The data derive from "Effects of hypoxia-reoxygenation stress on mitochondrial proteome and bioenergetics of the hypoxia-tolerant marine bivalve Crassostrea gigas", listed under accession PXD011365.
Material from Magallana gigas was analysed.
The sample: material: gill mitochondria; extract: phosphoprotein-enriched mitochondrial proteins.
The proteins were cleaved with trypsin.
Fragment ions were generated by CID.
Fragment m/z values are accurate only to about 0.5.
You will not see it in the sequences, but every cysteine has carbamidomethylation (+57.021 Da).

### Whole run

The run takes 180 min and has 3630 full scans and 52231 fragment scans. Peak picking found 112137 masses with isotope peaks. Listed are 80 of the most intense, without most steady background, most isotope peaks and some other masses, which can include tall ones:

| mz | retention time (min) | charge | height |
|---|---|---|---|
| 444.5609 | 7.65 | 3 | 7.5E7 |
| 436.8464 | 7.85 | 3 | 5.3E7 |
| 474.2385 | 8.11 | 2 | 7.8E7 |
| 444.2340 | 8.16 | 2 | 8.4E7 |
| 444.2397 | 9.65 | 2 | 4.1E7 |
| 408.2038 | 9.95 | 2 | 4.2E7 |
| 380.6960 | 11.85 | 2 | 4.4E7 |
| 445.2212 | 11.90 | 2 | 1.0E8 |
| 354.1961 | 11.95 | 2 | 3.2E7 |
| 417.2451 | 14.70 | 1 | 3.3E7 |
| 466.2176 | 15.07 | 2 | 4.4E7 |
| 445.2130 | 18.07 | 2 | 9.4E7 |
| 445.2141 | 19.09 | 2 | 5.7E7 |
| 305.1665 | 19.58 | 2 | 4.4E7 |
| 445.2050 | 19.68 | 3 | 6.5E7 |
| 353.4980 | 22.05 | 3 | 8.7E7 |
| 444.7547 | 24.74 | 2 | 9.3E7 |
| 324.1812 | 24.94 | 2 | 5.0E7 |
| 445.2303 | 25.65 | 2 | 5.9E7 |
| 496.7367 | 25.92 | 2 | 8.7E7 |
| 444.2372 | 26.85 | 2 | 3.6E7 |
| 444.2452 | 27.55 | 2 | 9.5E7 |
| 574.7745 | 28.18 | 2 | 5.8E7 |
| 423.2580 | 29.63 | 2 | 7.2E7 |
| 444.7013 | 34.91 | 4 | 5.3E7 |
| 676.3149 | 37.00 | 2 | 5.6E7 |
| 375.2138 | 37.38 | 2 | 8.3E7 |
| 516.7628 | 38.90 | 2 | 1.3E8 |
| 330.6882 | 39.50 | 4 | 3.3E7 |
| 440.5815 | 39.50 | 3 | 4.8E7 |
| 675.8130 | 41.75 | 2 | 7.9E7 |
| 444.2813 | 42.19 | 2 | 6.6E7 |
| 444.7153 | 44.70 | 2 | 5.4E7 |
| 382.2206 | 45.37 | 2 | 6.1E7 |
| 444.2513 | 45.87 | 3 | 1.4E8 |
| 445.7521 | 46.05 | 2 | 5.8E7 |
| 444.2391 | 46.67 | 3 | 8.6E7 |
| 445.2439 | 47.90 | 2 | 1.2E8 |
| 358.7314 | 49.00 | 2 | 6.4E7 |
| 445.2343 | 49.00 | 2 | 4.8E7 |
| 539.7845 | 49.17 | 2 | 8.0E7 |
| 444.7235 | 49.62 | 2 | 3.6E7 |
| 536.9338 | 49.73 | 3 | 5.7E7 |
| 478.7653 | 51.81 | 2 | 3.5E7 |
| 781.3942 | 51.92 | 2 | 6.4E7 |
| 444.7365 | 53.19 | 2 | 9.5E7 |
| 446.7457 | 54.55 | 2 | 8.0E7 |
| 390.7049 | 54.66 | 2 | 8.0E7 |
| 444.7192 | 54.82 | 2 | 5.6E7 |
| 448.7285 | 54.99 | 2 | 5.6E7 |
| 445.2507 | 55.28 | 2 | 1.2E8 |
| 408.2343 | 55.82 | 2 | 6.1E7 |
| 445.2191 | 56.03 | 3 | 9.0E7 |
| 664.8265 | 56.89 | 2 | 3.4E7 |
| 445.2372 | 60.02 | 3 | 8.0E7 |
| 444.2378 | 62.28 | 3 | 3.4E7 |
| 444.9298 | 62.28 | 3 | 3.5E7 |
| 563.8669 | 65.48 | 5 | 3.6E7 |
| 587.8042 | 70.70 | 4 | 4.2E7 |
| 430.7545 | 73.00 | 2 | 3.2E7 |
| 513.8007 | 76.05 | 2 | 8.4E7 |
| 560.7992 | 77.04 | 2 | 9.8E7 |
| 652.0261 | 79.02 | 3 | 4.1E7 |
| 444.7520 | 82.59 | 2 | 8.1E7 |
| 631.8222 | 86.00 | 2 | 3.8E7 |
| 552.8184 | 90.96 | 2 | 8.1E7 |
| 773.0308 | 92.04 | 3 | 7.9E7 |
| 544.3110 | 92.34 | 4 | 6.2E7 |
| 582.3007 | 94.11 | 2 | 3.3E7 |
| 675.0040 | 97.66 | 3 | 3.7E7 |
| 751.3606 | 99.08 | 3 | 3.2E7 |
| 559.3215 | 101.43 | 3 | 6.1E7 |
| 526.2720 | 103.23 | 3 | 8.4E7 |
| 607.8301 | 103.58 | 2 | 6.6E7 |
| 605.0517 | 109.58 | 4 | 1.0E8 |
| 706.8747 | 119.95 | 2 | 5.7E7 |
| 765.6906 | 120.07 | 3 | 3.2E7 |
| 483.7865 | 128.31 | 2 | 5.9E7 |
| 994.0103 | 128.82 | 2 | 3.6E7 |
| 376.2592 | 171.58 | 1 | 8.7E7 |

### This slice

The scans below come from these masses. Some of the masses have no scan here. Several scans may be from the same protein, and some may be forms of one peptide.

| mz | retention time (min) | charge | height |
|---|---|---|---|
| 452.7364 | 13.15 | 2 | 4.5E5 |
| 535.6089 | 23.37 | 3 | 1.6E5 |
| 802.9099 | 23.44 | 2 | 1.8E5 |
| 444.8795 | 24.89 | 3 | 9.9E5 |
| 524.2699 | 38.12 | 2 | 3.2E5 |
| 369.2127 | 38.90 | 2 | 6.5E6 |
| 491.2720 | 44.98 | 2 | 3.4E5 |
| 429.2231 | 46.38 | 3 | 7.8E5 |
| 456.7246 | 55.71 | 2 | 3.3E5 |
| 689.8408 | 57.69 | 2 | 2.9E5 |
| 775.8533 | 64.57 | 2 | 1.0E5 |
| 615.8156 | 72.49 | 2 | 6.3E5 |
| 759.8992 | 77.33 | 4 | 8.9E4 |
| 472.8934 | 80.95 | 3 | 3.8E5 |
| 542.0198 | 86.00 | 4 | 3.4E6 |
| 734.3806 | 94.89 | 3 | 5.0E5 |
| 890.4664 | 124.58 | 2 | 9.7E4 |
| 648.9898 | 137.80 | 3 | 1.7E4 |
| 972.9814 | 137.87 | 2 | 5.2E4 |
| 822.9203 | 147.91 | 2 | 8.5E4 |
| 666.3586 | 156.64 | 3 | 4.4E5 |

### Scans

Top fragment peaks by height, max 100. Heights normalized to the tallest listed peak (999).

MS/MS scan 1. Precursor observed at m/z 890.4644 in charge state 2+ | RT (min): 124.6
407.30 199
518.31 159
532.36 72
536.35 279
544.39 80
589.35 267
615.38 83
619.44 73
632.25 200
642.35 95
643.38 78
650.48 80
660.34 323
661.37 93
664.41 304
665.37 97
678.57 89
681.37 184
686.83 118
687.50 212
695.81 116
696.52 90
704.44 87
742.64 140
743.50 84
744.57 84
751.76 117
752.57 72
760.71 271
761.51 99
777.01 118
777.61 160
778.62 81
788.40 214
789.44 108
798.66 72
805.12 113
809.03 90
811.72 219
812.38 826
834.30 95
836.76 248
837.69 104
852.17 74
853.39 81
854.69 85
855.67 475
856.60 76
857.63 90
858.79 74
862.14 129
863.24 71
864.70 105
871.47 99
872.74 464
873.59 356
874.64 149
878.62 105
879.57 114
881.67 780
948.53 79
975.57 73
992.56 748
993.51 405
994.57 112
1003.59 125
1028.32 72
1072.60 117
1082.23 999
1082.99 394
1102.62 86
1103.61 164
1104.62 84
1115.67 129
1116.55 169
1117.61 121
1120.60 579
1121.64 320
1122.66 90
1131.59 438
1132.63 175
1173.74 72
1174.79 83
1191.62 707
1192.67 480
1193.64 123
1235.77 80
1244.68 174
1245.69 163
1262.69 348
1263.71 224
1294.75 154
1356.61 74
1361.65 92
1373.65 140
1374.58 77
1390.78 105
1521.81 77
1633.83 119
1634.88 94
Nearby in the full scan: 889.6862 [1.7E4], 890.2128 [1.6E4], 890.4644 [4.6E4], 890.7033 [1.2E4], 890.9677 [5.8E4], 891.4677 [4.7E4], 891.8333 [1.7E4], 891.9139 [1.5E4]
Identified fragments: 407.30 is y3, 518.31 is b4, 536.35 is y4, 589.35 is b5, 642.35 is b6-H2O, 660.34 is b6, 661.37 is b6 iso1, 664.41 is y5, 665.37 is y5 iso1, 777.61 is y6, 778.62 is y6 iso1, 788.40 is b7, 789.44 is b7 iso1, 871.47 is b8-H2O, 881.67 is p-H2O^2, 992.56 is y8, 993.51 is y8 iso1, 1003.59 is b9, 1102.62 is y9-H2O, 1103.61 is y9-NH3, 1104.62 is y9-NH3 iso1, 1116.55 is b10, 1117.61 is b10 iso1, 1120.60 is y9, 1121.64 is y9 iso1, 1173.74 is y10-H2O, 1191.62 is y10, 1192.67 is y10 iso1, 1244.68 is b11, 1262.69 is y11, 1263.71 is y11 iso1, 1356.61 is b12-NH3, 1373.65 is b12, 1374.58 is b12 iso1, 1390.78 is y12, 1633.83 is b14, 1634.88 is b14 iso1
Peptide call: FLEQAAQTNLQEFLK
Match confidence: very strong
Source protein: Importin subunit beta-1 (CGI_10019491, K1R2V1, Magallana gigas)

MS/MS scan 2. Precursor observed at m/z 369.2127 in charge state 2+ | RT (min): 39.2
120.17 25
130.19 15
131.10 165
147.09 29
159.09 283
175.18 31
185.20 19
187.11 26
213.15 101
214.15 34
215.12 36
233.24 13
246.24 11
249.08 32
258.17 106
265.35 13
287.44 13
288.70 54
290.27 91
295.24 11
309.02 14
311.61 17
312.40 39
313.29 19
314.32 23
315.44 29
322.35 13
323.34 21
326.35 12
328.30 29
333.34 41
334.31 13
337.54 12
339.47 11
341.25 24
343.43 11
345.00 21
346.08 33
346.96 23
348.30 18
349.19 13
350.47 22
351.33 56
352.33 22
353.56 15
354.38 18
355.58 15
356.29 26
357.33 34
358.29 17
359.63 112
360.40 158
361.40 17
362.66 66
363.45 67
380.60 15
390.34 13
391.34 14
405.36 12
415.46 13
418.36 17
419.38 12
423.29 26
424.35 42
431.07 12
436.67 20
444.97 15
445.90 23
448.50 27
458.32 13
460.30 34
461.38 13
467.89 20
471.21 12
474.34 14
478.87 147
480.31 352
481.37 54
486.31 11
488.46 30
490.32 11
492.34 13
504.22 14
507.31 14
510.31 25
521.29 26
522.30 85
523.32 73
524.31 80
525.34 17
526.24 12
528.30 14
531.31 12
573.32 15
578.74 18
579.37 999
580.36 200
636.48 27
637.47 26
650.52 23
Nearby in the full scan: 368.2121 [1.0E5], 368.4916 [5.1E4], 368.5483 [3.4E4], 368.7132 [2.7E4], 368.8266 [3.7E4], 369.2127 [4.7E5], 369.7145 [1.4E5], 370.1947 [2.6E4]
Identified fragments: 120.17 is imm(F), 131.10 is a2, 147.09 is y1, 159.09 is b2, 258.17 is b3, 290.27 is y5^2, 357.33 is b4, 360.40 is p-H2O^2, 480.31 is y4, 481.37 is y4 iso1, 579.37 is y5, 580.36 is y5 iso1
Peptide call: SAVVSFK
Match confidence: weak
Source protein: C3H1-type domain-containing protein (A0A8W8L865, Magallana gigas), if the peptide is right

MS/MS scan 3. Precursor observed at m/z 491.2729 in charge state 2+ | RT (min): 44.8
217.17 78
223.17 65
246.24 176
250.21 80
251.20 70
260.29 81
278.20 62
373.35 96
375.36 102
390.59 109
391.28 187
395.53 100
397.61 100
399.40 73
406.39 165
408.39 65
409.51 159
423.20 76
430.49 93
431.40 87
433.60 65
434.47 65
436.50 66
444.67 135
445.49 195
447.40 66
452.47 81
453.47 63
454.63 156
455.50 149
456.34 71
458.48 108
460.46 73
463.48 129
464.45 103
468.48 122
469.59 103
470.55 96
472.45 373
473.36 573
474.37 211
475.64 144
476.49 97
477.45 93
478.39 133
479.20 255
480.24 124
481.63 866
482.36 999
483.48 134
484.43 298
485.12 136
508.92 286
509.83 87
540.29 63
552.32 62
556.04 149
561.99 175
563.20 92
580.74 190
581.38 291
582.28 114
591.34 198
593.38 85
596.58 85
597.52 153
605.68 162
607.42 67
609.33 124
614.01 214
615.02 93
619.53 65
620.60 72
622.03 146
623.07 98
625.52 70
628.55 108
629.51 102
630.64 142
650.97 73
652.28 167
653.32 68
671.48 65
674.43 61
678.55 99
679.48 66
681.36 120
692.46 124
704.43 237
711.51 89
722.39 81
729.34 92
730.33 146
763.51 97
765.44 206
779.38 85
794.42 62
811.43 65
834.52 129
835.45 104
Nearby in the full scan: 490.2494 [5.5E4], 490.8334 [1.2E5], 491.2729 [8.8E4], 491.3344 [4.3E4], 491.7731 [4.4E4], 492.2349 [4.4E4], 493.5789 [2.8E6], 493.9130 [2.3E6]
Identified fragments: 250.21 is a2, 260.29 is y2, 278.20 is b2, 391.28 is y3 or b3, 434.47 is y7^2, 482.36 is p-H2O^2, 591.34 is y5 or b5, 704.43 is y6, 722.39 is b6
Peptide call: NYISIMIK
Match confidence: moderate
Source protein: IgGFc-binding protein (CGI_10018893, K1RCQ4, Magallana gigas), if the peptide is right

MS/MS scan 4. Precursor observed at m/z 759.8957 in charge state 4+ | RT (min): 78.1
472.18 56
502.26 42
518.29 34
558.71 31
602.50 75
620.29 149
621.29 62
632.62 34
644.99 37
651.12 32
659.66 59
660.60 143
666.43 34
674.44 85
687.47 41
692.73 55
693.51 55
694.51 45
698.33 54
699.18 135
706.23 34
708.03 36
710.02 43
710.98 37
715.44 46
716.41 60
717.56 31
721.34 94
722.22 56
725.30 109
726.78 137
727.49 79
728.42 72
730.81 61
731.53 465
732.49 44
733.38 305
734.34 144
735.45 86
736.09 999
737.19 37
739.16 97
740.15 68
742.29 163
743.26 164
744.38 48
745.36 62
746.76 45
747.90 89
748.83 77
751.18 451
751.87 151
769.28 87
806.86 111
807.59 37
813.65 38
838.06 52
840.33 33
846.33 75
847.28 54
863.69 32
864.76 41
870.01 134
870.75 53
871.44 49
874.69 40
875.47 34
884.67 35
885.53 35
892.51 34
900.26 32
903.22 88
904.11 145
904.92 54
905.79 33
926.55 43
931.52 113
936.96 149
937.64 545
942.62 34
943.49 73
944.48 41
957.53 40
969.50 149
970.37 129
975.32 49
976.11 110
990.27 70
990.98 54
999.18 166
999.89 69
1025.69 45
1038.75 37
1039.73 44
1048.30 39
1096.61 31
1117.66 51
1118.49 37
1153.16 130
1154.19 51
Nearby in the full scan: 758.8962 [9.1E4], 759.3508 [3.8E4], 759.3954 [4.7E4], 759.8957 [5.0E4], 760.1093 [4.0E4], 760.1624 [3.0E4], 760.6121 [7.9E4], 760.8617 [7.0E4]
Identified fragments: no ion series assigned
Peptide call: no peptide assigned

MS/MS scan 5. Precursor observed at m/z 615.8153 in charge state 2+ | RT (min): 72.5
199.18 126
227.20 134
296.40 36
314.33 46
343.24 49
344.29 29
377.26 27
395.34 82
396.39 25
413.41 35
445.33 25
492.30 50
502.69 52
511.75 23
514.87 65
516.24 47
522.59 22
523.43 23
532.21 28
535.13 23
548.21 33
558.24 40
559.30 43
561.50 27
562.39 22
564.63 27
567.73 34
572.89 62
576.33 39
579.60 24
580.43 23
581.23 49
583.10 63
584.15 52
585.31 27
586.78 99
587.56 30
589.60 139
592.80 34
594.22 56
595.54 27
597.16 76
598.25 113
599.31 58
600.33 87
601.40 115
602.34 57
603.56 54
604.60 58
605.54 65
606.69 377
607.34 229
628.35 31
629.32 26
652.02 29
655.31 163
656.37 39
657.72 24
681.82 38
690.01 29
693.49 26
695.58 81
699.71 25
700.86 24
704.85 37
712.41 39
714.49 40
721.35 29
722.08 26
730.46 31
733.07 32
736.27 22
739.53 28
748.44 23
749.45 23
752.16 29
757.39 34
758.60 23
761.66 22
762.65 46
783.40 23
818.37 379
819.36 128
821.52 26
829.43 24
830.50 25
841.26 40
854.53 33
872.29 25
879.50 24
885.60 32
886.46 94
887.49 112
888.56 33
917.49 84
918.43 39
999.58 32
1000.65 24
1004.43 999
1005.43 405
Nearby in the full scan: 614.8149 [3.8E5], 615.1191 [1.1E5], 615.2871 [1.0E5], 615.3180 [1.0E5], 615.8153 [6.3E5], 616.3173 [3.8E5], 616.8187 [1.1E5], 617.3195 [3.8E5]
Identified fragments: 199.18 is a2, 227.20 is b2, 377.26 is y3, 395.34 is b4-H2O, 396.39 is b4-H2O iso1, 492.30 is y4, 576.33 is b5, 606.69 is p-H2O^2, 655.31 is y5, 656.37 is y5 iso1, 818.37 is y6, 819.36 is y6 iso1, 854.53 is b7, 917.49 is y7, 918.43 is y7 iso1, 1004.43 is y8, 1005.43 is y8 iso1
Peptide call: LISVYYDETK
Match confidence: very strong
Source protein: Immunoglobulin domain-containing protein (A0A8W8IKU0, Magallana gigas)

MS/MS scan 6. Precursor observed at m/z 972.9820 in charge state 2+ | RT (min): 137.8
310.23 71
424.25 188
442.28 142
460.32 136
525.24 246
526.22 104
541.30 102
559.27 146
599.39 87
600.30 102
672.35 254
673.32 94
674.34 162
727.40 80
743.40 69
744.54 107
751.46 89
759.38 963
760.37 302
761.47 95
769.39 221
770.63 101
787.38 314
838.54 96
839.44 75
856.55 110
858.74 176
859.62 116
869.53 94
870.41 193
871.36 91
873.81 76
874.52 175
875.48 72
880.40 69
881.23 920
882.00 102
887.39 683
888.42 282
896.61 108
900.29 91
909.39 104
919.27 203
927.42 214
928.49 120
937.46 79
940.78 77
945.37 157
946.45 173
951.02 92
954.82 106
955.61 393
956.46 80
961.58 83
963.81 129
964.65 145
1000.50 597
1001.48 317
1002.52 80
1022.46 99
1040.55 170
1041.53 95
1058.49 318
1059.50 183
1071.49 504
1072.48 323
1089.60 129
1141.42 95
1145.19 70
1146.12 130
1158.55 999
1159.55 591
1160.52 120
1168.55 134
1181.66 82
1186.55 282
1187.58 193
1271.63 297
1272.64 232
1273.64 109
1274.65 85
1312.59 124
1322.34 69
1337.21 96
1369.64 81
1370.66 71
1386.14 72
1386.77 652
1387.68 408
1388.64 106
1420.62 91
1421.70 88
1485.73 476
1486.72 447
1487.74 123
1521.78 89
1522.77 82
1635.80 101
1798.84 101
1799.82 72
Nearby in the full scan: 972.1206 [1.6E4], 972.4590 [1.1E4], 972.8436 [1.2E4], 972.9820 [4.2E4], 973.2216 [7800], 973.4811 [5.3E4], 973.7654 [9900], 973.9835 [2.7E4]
Identified fragments: 310.23 is y2, 424.25 is y3, 460.32 is b5, 525.24 is y4, 526.22 is y4 iso1, 541.30 is b6-H2O, 559.27 is b6, 672.35 is y5, 673.32 is y5 iso1, 674.34 is b7, 743.40 is y13^2, 759.38 is y6, 760.37 is y6 iso1, 769.39 is b8-H2O, 787.38 is b8, 870.41 is y7-NH3, 871.36 is y7-NH3 iso1, 874.52 is b9, 875.48 is b9 iso1, 887.39 is y7, 888.42 is y7 iso1, 927.42 is b10-H2O, 928.49 is b10-H2O iso1, 945.37 is b10, 963.81 is p-H2O^2, 1000.50 is y8, 1001.48 is y8 iso1, 1040.55 is b11-H2O, 1041.53 is b11-H2O iso1, 1058.49 is b11, 1059.50 is b11 iso1, 1071.49 is y9, 1072.48 is y9 iso1, 1158.55 is y10, 1159.55 is y10 iso1, 1168.55 is b12-H2O, 1186.55 is b12, 1187.58 is b12 iso1, 1271.63 is y11, 1272.64 is y11 iso1, 1369.64 is y12-NH3, 1370.66 is y12-NH3 iso1, 1386.77 is y12, 1387.68 is y12 iso1, 1420.62 is b14, 1421.70 is b14 iso1, 1485.73 is y13, 1486.72 is y13 iso1, 1521.78 is b15, 1522.77 is b15 iso1, 1635.80 is b16, 1798.84 is b17, 1799.82 is b17 iso1
Peptide call: TSDGVVDLSALQSFTNYK
Match confidence: very strong
Source protein: Cation-dependent mannose-6-phosphate receptor (CGI_10012347, K1PHQ2, Magallana gigas)

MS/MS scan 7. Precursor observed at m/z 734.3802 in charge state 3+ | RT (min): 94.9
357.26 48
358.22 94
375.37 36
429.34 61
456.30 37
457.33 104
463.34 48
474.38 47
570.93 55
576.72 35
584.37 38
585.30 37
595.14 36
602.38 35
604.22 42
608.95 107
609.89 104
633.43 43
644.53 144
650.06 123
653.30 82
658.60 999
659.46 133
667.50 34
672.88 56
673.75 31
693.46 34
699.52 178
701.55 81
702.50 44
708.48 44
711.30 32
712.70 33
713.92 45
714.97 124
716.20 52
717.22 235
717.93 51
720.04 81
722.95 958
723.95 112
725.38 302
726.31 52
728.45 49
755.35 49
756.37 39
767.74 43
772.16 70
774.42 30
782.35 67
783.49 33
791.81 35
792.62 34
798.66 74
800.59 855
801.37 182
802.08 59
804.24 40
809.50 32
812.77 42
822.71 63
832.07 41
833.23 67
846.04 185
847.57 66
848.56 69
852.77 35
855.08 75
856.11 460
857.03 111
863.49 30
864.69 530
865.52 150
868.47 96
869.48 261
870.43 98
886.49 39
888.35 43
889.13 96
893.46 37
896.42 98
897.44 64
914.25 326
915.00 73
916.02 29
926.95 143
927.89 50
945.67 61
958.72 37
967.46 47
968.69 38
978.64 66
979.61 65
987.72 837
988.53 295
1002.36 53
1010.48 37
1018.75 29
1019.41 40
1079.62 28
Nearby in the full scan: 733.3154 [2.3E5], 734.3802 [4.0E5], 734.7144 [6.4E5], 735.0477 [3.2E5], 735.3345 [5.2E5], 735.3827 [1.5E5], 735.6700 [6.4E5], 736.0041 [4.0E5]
Identified fragments: 358.22 is b3-NH3, 457.33 is b4-NH3, 474.38 is b4, 602.38 is b5, 608.95 is b11-H2O^2, 644.53 is b12-H2O^2, 653.30 is b12^2, 658.60 is y12^2, 701.55 is b13-H2O^2, 714.97 is y13^2, 725.38 is y6, 726.31 is y6 iso1, 782.35 is y7, 783.49 is y7 iso1, 800.59 is y15^2, 864.69 is y16^2, 868.47 is b8-H2O, 869.48 is b8-NH3, 870.43 is b8-NH3 iso1, 886.49 is b8, 896.42 is y8, 914.25 is y17^2, 967.46 is y9, 987.72 is y18^2
Peptide call: QVFVQGNIPNHANGFGINFK
Match confidence: very strong
Source protein: Galectin (A0A8W8LBF2, Magallana gigas)

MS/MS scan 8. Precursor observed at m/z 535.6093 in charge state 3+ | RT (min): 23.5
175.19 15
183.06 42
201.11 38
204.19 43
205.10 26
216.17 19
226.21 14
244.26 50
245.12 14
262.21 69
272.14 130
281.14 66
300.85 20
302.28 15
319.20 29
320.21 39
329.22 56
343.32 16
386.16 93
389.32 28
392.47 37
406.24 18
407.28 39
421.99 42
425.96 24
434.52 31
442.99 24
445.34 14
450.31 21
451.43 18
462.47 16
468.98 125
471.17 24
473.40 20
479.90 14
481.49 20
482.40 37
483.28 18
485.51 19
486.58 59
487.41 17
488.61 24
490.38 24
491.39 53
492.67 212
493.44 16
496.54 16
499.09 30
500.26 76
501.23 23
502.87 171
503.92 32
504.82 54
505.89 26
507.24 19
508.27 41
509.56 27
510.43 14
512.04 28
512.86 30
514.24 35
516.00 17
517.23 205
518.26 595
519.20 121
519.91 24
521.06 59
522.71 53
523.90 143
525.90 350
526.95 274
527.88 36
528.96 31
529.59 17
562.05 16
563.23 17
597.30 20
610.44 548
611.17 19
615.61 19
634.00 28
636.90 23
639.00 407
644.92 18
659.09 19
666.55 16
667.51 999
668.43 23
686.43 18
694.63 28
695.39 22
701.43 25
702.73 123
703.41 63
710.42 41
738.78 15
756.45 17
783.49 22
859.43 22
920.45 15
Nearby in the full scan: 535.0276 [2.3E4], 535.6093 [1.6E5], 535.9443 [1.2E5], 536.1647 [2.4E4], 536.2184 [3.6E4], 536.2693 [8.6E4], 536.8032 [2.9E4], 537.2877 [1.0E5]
Identified fragments: 183.06 is b2-H2O, 201.11 is b2, 272.14 is b3, 329.22 is b4, 386.16 is b5, 468.98 is y15^3, 492.67 is y16^3, 504.82 is y9^2, 610.44 is y12^2, 639.00 is y13^2, 667.51 is y14^2, 702.73 is y15^2, 783.49 is y7
Peptide call: [+42.0106]-SAAGGPGGPQPAQPSKR
Match confidence: very strong
Source protein: V-SNARE coiled-coil homology domain-containing protein (A0A8W8K4R1, Magallana gigas)

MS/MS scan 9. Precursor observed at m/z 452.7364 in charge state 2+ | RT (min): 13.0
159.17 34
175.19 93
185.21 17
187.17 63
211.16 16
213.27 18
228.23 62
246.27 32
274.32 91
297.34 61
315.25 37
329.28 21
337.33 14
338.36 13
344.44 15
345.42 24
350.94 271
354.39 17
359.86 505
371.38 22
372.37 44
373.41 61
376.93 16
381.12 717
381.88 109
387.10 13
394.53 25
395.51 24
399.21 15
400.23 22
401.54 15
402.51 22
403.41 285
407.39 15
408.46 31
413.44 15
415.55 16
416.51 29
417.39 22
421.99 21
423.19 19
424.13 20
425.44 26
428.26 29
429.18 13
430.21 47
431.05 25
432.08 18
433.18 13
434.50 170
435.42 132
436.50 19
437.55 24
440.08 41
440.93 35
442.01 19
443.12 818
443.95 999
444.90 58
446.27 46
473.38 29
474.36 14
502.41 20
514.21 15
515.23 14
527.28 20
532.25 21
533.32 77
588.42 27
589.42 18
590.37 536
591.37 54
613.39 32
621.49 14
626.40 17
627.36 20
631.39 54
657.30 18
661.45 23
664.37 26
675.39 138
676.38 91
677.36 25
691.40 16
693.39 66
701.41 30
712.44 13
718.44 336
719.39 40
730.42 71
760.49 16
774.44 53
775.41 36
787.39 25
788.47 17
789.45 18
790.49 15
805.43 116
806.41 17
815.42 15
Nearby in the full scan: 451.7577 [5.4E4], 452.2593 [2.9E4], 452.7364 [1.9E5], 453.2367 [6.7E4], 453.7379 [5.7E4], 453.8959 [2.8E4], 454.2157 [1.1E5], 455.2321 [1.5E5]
Identified fragments: 159.17 is a2, 175.19 is y1, 187.17 is b2, 274.32 is y2, 315.25 is b3, 359.86 is y6^2, 372.37 is b4, 373.41 is y3, 403.41 is y7^2, 443.95 is p-H2O^2, 532.25 is b5, 533.32 is y4, 590.37 is y5, 591.37 is y5 iso1, 613.39 is b6-H2O, 631.39 is b6, 701.41 is y6-NH3, 718.44 is y6, 719.39 is y6 iso1, 730.42 is b7, 805.43 is y7, 806.41 is y7 iso1
Peptide call: VSQGCVVR
Match confidence: very strong
Source protein: Galectin (A0A8W8LBF2, Magallana gigas)

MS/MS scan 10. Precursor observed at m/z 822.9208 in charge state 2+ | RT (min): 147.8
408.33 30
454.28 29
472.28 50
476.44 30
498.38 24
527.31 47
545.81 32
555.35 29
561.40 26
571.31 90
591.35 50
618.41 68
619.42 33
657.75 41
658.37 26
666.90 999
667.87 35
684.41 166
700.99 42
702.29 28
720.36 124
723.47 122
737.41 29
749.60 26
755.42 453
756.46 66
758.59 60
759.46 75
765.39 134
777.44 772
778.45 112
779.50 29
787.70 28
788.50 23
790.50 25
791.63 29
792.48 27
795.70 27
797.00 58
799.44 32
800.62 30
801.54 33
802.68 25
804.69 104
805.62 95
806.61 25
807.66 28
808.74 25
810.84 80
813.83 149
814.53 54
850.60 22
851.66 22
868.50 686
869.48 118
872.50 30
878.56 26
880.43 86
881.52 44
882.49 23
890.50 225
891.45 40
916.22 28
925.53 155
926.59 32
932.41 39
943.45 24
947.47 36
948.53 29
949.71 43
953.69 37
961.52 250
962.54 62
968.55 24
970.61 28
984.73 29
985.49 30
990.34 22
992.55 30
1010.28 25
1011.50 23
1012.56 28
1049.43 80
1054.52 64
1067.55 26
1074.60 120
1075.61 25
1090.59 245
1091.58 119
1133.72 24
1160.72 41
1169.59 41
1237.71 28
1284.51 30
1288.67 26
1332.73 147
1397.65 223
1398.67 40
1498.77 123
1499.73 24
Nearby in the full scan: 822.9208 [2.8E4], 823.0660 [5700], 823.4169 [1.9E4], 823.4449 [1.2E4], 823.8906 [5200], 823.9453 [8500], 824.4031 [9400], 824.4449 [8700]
Identified fragments: 454.28 is b5-H2O, 472.28 is b5, 476.44 is y4, 571.31 is b6, 591.35 is y5, 684.41 is b7, 720.36 is y6, 737.41 is b8-H2O, 755.42 is b8, 756.46 is b8 iso1, 759.46 is y7-H2O, 777.44 is y7, 778.45 is y7 iso1, 813.83 is p-H2O^2, 868.50 is b9, 869.48 is b9 iso1, 872.50 is y8-H2O, 890.50 is y8, 891.45 is y8 iso1, 925.53 is b10, 926.59 is b10 iso1, 943.45 is y9-H2O, 961.52 is y9, 962.54 is y9 iso1, 1054.52 is b11, 1074.60 is y10, 1075.61 is y10 iso1, 1169.59 is b12, 1288.67 is y12, 1397.65 is b14, 1398.67 is b14 iso1, 1498.77 is b15, 1499.73 is b15 iso1
Peptide call: [+42.0106]-SGGLDVLALGEDDITK
Match confidence: very strong
Source protein: Small ribosomal subunit protein uS2 (CGI_10021852, K1R4D4, Magallana gigas)

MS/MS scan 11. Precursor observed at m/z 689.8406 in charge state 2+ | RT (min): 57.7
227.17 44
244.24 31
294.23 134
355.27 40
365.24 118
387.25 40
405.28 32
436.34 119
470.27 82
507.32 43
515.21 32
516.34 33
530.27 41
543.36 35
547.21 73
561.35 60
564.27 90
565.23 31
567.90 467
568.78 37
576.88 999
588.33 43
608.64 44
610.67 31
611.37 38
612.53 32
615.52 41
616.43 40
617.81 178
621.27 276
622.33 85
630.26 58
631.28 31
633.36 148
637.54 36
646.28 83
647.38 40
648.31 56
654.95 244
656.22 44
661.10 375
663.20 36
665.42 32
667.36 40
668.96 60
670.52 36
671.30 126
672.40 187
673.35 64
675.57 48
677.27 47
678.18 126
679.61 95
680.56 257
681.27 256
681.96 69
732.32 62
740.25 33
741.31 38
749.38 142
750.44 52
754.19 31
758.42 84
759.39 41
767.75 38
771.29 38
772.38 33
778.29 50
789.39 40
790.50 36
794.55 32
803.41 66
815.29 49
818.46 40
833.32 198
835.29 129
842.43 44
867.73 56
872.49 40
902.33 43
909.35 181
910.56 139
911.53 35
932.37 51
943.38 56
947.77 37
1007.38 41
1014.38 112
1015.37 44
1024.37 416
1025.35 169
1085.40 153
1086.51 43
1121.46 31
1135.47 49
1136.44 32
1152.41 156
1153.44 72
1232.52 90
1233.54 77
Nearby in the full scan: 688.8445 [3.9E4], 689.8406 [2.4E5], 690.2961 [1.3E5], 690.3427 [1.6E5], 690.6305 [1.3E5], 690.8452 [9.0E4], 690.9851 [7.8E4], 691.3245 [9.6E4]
Identified fragments: 227.17 is b2, 294.23 is y2, 355.27 is b3, 365.24 is y3, 436.34 is y4, 470.27 is b4, 507.32 is y5, 547.21 is y6-NH3, 564.27 is y6, 565.23 is y6 iso1, 567.90 is y11-H2O^2, 576.88 is y11^2, 621.27 is y7, 622.33 is y7 iso1, 630.26 is b5, 631.28 is b5 iso1, 633.36 is y12^2, 732.32 is y8-NH3, 740.25 is b6-H2O, 741.31 is b6-NH3, 749.38 is y8, 750.44 is y8 iso1, 758.42 is b6, 759.39 is b6 iso1, 815.29 is b7, 909.35 is y9, 943.38 is b9, 1007.38 is y10-NH3, 1014.38 is b10, 1015.37 is b10 iso1, 1024.37 is y10, 1025.35 is y10 iso1, 1085.40 is b11, 1086.51 is b11 iso1, 1135.47 is y11-NH3, 1136.44 is y11-NH3 iso1, 1152.41 is y11, 1153.44 is y11 iso1, 1232.52 is b12, 1233.54 is b12 iso1
Peptide call: LLQDCQGGAAAFK
Match confidence: very strong
Source protein: Prominin-1-A (A0A8W8IY87, Magallana gigas)

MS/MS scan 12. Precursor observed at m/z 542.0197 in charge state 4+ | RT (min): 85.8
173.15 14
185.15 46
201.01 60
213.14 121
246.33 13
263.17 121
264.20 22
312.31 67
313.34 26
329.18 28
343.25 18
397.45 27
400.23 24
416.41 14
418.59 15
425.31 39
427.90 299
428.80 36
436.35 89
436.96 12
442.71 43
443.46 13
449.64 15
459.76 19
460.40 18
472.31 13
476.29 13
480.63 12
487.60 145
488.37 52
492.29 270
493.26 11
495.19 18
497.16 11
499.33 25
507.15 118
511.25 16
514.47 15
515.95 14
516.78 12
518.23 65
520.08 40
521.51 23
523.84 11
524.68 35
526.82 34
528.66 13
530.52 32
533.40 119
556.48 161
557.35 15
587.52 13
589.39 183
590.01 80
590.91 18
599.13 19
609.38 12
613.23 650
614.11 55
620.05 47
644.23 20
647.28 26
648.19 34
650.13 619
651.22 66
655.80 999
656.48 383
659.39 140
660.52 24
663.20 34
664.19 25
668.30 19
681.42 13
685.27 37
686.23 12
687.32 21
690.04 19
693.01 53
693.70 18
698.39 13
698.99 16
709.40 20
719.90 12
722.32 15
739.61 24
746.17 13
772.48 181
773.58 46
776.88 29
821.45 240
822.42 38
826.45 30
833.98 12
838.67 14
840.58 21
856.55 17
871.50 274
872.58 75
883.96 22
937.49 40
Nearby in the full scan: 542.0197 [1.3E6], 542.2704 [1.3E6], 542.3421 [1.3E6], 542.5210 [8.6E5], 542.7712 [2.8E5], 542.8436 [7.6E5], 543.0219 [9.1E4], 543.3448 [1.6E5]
Identified fragments: 201.01 is b2, 329.18 is b3, 400.23 is b4, 427.90 is y7^2, 492.29 is y4, 493.26 is y4 iso1, 499.33 is b5, 556.48 is y14^3, 589.39 is y15^3, 590.01 is b11-H2O^2, 613.23 is y16^3, 655.80 is y17^3, 656.48 is b12^2, 840.58 is b8
Peptide call: AEQAVDLLSLRDPQHDSDR
Match confidence: very strong
Source protein: Cytochrome b-c1 complex subunit Rieske, mitochondrial (C9WSW8, Magallana gigas)

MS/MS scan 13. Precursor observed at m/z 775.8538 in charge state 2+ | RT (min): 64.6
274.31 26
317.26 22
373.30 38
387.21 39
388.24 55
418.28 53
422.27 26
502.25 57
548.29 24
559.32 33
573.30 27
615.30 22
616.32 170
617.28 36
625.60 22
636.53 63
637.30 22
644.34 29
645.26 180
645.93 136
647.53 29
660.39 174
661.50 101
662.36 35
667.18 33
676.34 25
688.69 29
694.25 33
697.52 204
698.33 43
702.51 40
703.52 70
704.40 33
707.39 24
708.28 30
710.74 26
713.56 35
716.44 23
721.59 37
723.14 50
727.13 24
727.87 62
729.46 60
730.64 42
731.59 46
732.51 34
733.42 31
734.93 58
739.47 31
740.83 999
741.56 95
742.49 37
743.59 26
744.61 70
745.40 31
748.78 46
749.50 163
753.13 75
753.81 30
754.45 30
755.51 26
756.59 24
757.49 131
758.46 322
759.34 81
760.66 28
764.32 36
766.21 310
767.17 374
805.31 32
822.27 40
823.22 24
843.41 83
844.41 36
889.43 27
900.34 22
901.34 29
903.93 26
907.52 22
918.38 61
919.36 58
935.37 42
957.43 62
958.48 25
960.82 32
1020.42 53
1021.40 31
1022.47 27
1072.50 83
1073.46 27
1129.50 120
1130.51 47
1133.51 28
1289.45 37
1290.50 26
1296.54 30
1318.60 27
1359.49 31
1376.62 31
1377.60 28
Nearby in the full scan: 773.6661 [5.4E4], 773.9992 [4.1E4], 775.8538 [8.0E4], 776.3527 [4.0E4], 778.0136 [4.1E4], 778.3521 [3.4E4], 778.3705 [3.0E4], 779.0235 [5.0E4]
Identified fragments: 373.30 is y3, 502.25 is y4, 616.32 is y5, 617.28 is y5 iso1, 645.26 is y11^2, 708.28 is b6, 729.46 is y6, 767.17 is p-H2O^2, 805.31 is b7-NH3, 822.27 is b7, 823.22 is b7 iso1, 843.41 is y7, 844.41 is y7 iso1, 918.38 is b8-NH3, 935.37 is b8, 957.43 is y8, 958.48 is y8 iso1, 1072.50 is y9, 1073.46 is y9 iso1, 1129.50 is y10, 1130.51 is y10 iso1, 1289.45 is y11, 1290.50 is y11 iso1, 1359.49 is b12-NH3, 1376.62 is b12, 1377.60 is b12 iso1
Peptide call: FNCGN[+0.9840]NNINEVVR
Match confidence: moderate
Could also be: FNCGNN[+0.9840]NINEVVR [very weak]; FNCGNNN[+0.9840]INEVVR [very weak]
Source protein: Galectin (A0A8W8LBF2, Magallana gigas)

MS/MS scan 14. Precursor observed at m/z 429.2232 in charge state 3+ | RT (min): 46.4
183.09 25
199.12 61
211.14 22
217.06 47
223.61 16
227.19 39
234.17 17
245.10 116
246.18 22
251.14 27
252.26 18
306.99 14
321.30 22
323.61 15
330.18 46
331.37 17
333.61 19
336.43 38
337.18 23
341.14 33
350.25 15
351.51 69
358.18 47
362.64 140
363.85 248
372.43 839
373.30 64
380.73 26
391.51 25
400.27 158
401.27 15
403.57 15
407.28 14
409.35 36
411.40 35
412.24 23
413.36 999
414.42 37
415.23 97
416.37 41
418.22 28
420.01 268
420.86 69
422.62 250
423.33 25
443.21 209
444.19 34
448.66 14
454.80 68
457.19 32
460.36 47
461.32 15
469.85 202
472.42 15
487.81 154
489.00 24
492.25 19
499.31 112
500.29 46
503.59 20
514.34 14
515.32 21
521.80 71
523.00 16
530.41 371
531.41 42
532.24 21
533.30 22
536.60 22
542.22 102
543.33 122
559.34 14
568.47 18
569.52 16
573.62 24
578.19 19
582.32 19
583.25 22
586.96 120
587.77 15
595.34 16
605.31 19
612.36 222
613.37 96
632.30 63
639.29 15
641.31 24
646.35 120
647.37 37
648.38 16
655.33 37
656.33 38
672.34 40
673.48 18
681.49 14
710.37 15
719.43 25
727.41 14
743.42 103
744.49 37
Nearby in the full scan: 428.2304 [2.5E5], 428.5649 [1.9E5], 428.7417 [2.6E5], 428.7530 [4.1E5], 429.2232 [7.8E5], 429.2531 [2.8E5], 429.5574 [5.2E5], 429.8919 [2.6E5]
Identified fragments: no ion series assigned
Peptide call: unidentified

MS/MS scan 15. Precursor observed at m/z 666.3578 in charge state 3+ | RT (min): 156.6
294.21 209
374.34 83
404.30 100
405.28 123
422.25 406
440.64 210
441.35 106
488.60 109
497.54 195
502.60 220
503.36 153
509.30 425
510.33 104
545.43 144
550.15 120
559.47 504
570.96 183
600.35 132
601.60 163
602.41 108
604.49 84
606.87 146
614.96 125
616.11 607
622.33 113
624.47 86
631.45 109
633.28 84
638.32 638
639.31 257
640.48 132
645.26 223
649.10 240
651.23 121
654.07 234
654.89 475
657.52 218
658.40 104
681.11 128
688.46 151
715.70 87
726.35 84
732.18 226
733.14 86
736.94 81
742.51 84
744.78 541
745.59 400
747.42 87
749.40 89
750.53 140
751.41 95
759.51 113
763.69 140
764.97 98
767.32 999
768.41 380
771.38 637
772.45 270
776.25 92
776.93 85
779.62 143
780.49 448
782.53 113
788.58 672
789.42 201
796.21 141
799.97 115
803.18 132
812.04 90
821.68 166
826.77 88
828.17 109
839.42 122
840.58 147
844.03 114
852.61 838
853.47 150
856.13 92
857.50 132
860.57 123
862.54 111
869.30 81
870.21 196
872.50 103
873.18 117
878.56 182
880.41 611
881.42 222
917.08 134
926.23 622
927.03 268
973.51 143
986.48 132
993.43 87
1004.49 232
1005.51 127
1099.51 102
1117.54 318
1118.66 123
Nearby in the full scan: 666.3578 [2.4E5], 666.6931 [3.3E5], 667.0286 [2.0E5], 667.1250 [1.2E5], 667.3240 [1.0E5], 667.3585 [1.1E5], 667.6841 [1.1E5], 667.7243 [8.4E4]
Identified fragments: 294.21 is y2, 422.25 is y3, 497.54 is y8^2, 509.30 is y4, 510.33 is y4 iso1, 559.47 is b9^2, 570.96 is y9^2, 616.11 is b10^2, 638.32 is y5, 639.31 is y5 iso1, 726.35 is b6-H2O, 744.78 is b12^2, 767.32 is y6, 768.41 is y6 iso1, 788.58 is b13^2, 839.42 is b7-H2O, 852.61 is b14^2, 857.50 is b7, 880.41 is y7, 881.42 is y7 iso1, 926.23 is b15^2, 993.43 is y8, 1004.49 is b8, 1005.51 is b8 iso1, 1117.54 is b9, 1118.66 is b9 iso1
Peptide call: EKPFEIIFLIEESQFK
Match confidence: very strong
Source protein: Galectin (A0A8W8LBF2, Magallana gigas)

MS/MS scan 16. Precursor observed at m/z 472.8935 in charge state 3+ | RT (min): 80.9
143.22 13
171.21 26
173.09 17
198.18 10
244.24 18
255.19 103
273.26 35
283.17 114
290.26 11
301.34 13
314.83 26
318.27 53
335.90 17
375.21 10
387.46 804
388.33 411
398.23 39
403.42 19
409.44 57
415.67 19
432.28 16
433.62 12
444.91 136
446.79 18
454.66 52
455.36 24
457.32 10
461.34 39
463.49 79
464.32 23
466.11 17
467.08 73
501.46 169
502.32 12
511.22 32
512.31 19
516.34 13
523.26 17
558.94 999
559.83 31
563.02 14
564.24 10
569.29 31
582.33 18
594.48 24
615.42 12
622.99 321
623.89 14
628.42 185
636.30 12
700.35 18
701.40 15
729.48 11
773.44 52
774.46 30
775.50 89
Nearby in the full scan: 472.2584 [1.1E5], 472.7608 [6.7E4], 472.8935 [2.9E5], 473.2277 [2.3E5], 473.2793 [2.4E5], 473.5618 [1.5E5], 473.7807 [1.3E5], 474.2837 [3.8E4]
Identified fragments: 255.19 is y2-NH3, 283.17 is b4-H2O, 398.23 is b5-H2O, 409.44 is y6^2, 444.91 is y7^2, 467.08 is p-H2O^3, 501.46 is y8^2, 511.22 is b6-H2O, 558.94 is y9^2, 594.48 is y10^2, 622.99 is y11^2
Peptide call: GDGADIAFHFNPR
Match confidence: very strong
Source protein: Galectin (A0A8W8LBF2, Magallana gigas)

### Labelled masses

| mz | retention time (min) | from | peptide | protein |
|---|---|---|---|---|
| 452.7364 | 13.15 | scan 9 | VSQGCVVR | Galectin (A0A8W8LBF2) |
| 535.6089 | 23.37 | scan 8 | [+42.0106]-SAAGGPGGPQPAQPSKR | V-SNARE coiled-coil homology domain-containing protein (A0A8W8K4R1) |
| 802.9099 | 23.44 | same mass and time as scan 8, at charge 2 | [+42.0106]-SAAGGPGGPQPAQPSKR | V-SNARE coiled-coil homology domain-containing protein (A0A8W8K4R1) |
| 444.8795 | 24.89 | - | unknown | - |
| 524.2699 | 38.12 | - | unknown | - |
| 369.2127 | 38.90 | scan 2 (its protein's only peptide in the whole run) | SAVVSFK (uncertain) | C3H1-type domain-containing protein (A0A8W8L865), if the peptide is right (rests on one peptide) |
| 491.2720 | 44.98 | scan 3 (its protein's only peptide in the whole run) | NYISIMIK (uncertain) | IgGFc-binding protein (K1RCQ4), if the peptide is right (rests on one peptide) |
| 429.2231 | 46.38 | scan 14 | unknown | - |
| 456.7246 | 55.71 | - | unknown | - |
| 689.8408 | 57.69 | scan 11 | LLQDCQGGAAAFK | Prominin-1-A (A0A8W8IY87) |
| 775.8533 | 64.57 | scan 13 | FNCGN[+0.9840]NNINEVVR (site uncertain) | Galectin (A0A8W8LBF2) |
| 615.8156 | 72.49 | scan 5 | LISVYYDETK | Immunoglobulin domain-containing protein (A0A8W8IKU0) |
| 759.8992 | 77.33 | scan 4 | unknown | - |
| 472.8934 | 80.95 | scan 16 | GDGADIAFHFNPR | Galectin (A0A8W8LBF2) |
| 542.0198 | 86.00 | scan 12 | AEQAVDLLSLRDPQHDSDR | Cytochrome b-c1 complex subunit Rieske, mitochondrial (C9WSW8) |
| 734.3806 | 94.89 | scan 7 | QVFVQGNIPNHANGFGINFK | Galectin (A0A8W8LBF2) |
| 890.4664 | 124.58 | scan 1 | FLEQAAQTNLQEFLK | Importin subunit beta-1 (K1R2V1) |
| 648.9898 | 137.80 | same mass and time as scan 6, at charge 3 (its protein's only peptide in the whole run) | TSDGVVDLSALQSFTNYK | Cation-dependent mannose-6-phosphate receptor (K1PHQ2) (rests on one peptide) |
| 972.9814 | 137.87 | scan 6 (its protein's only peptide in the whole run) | TSDGVVDLSALQSFTNYK | Cation-dependent mannose-6-phosphate receptor (K1PHQ2) (rests on one peptide) |
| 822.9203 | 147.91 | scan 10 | [+42.0106]-SGGLDVLALGEDDITK | Small ribosomal subunit protein uS2 (K1R4D4) |
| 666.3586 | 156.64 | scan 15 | EKPFEIIFLIEESQFK | Galectin (A0A8W8LBF2) |

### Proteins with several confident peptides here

- Scans 7, 9, 13, 15 and 16: 5 peptides of Galectin (A0A8W8LBF2, Magallana gigas). These scans cover residues 28-47, 51-71, 93-108 and 226-238 of its 314 residues.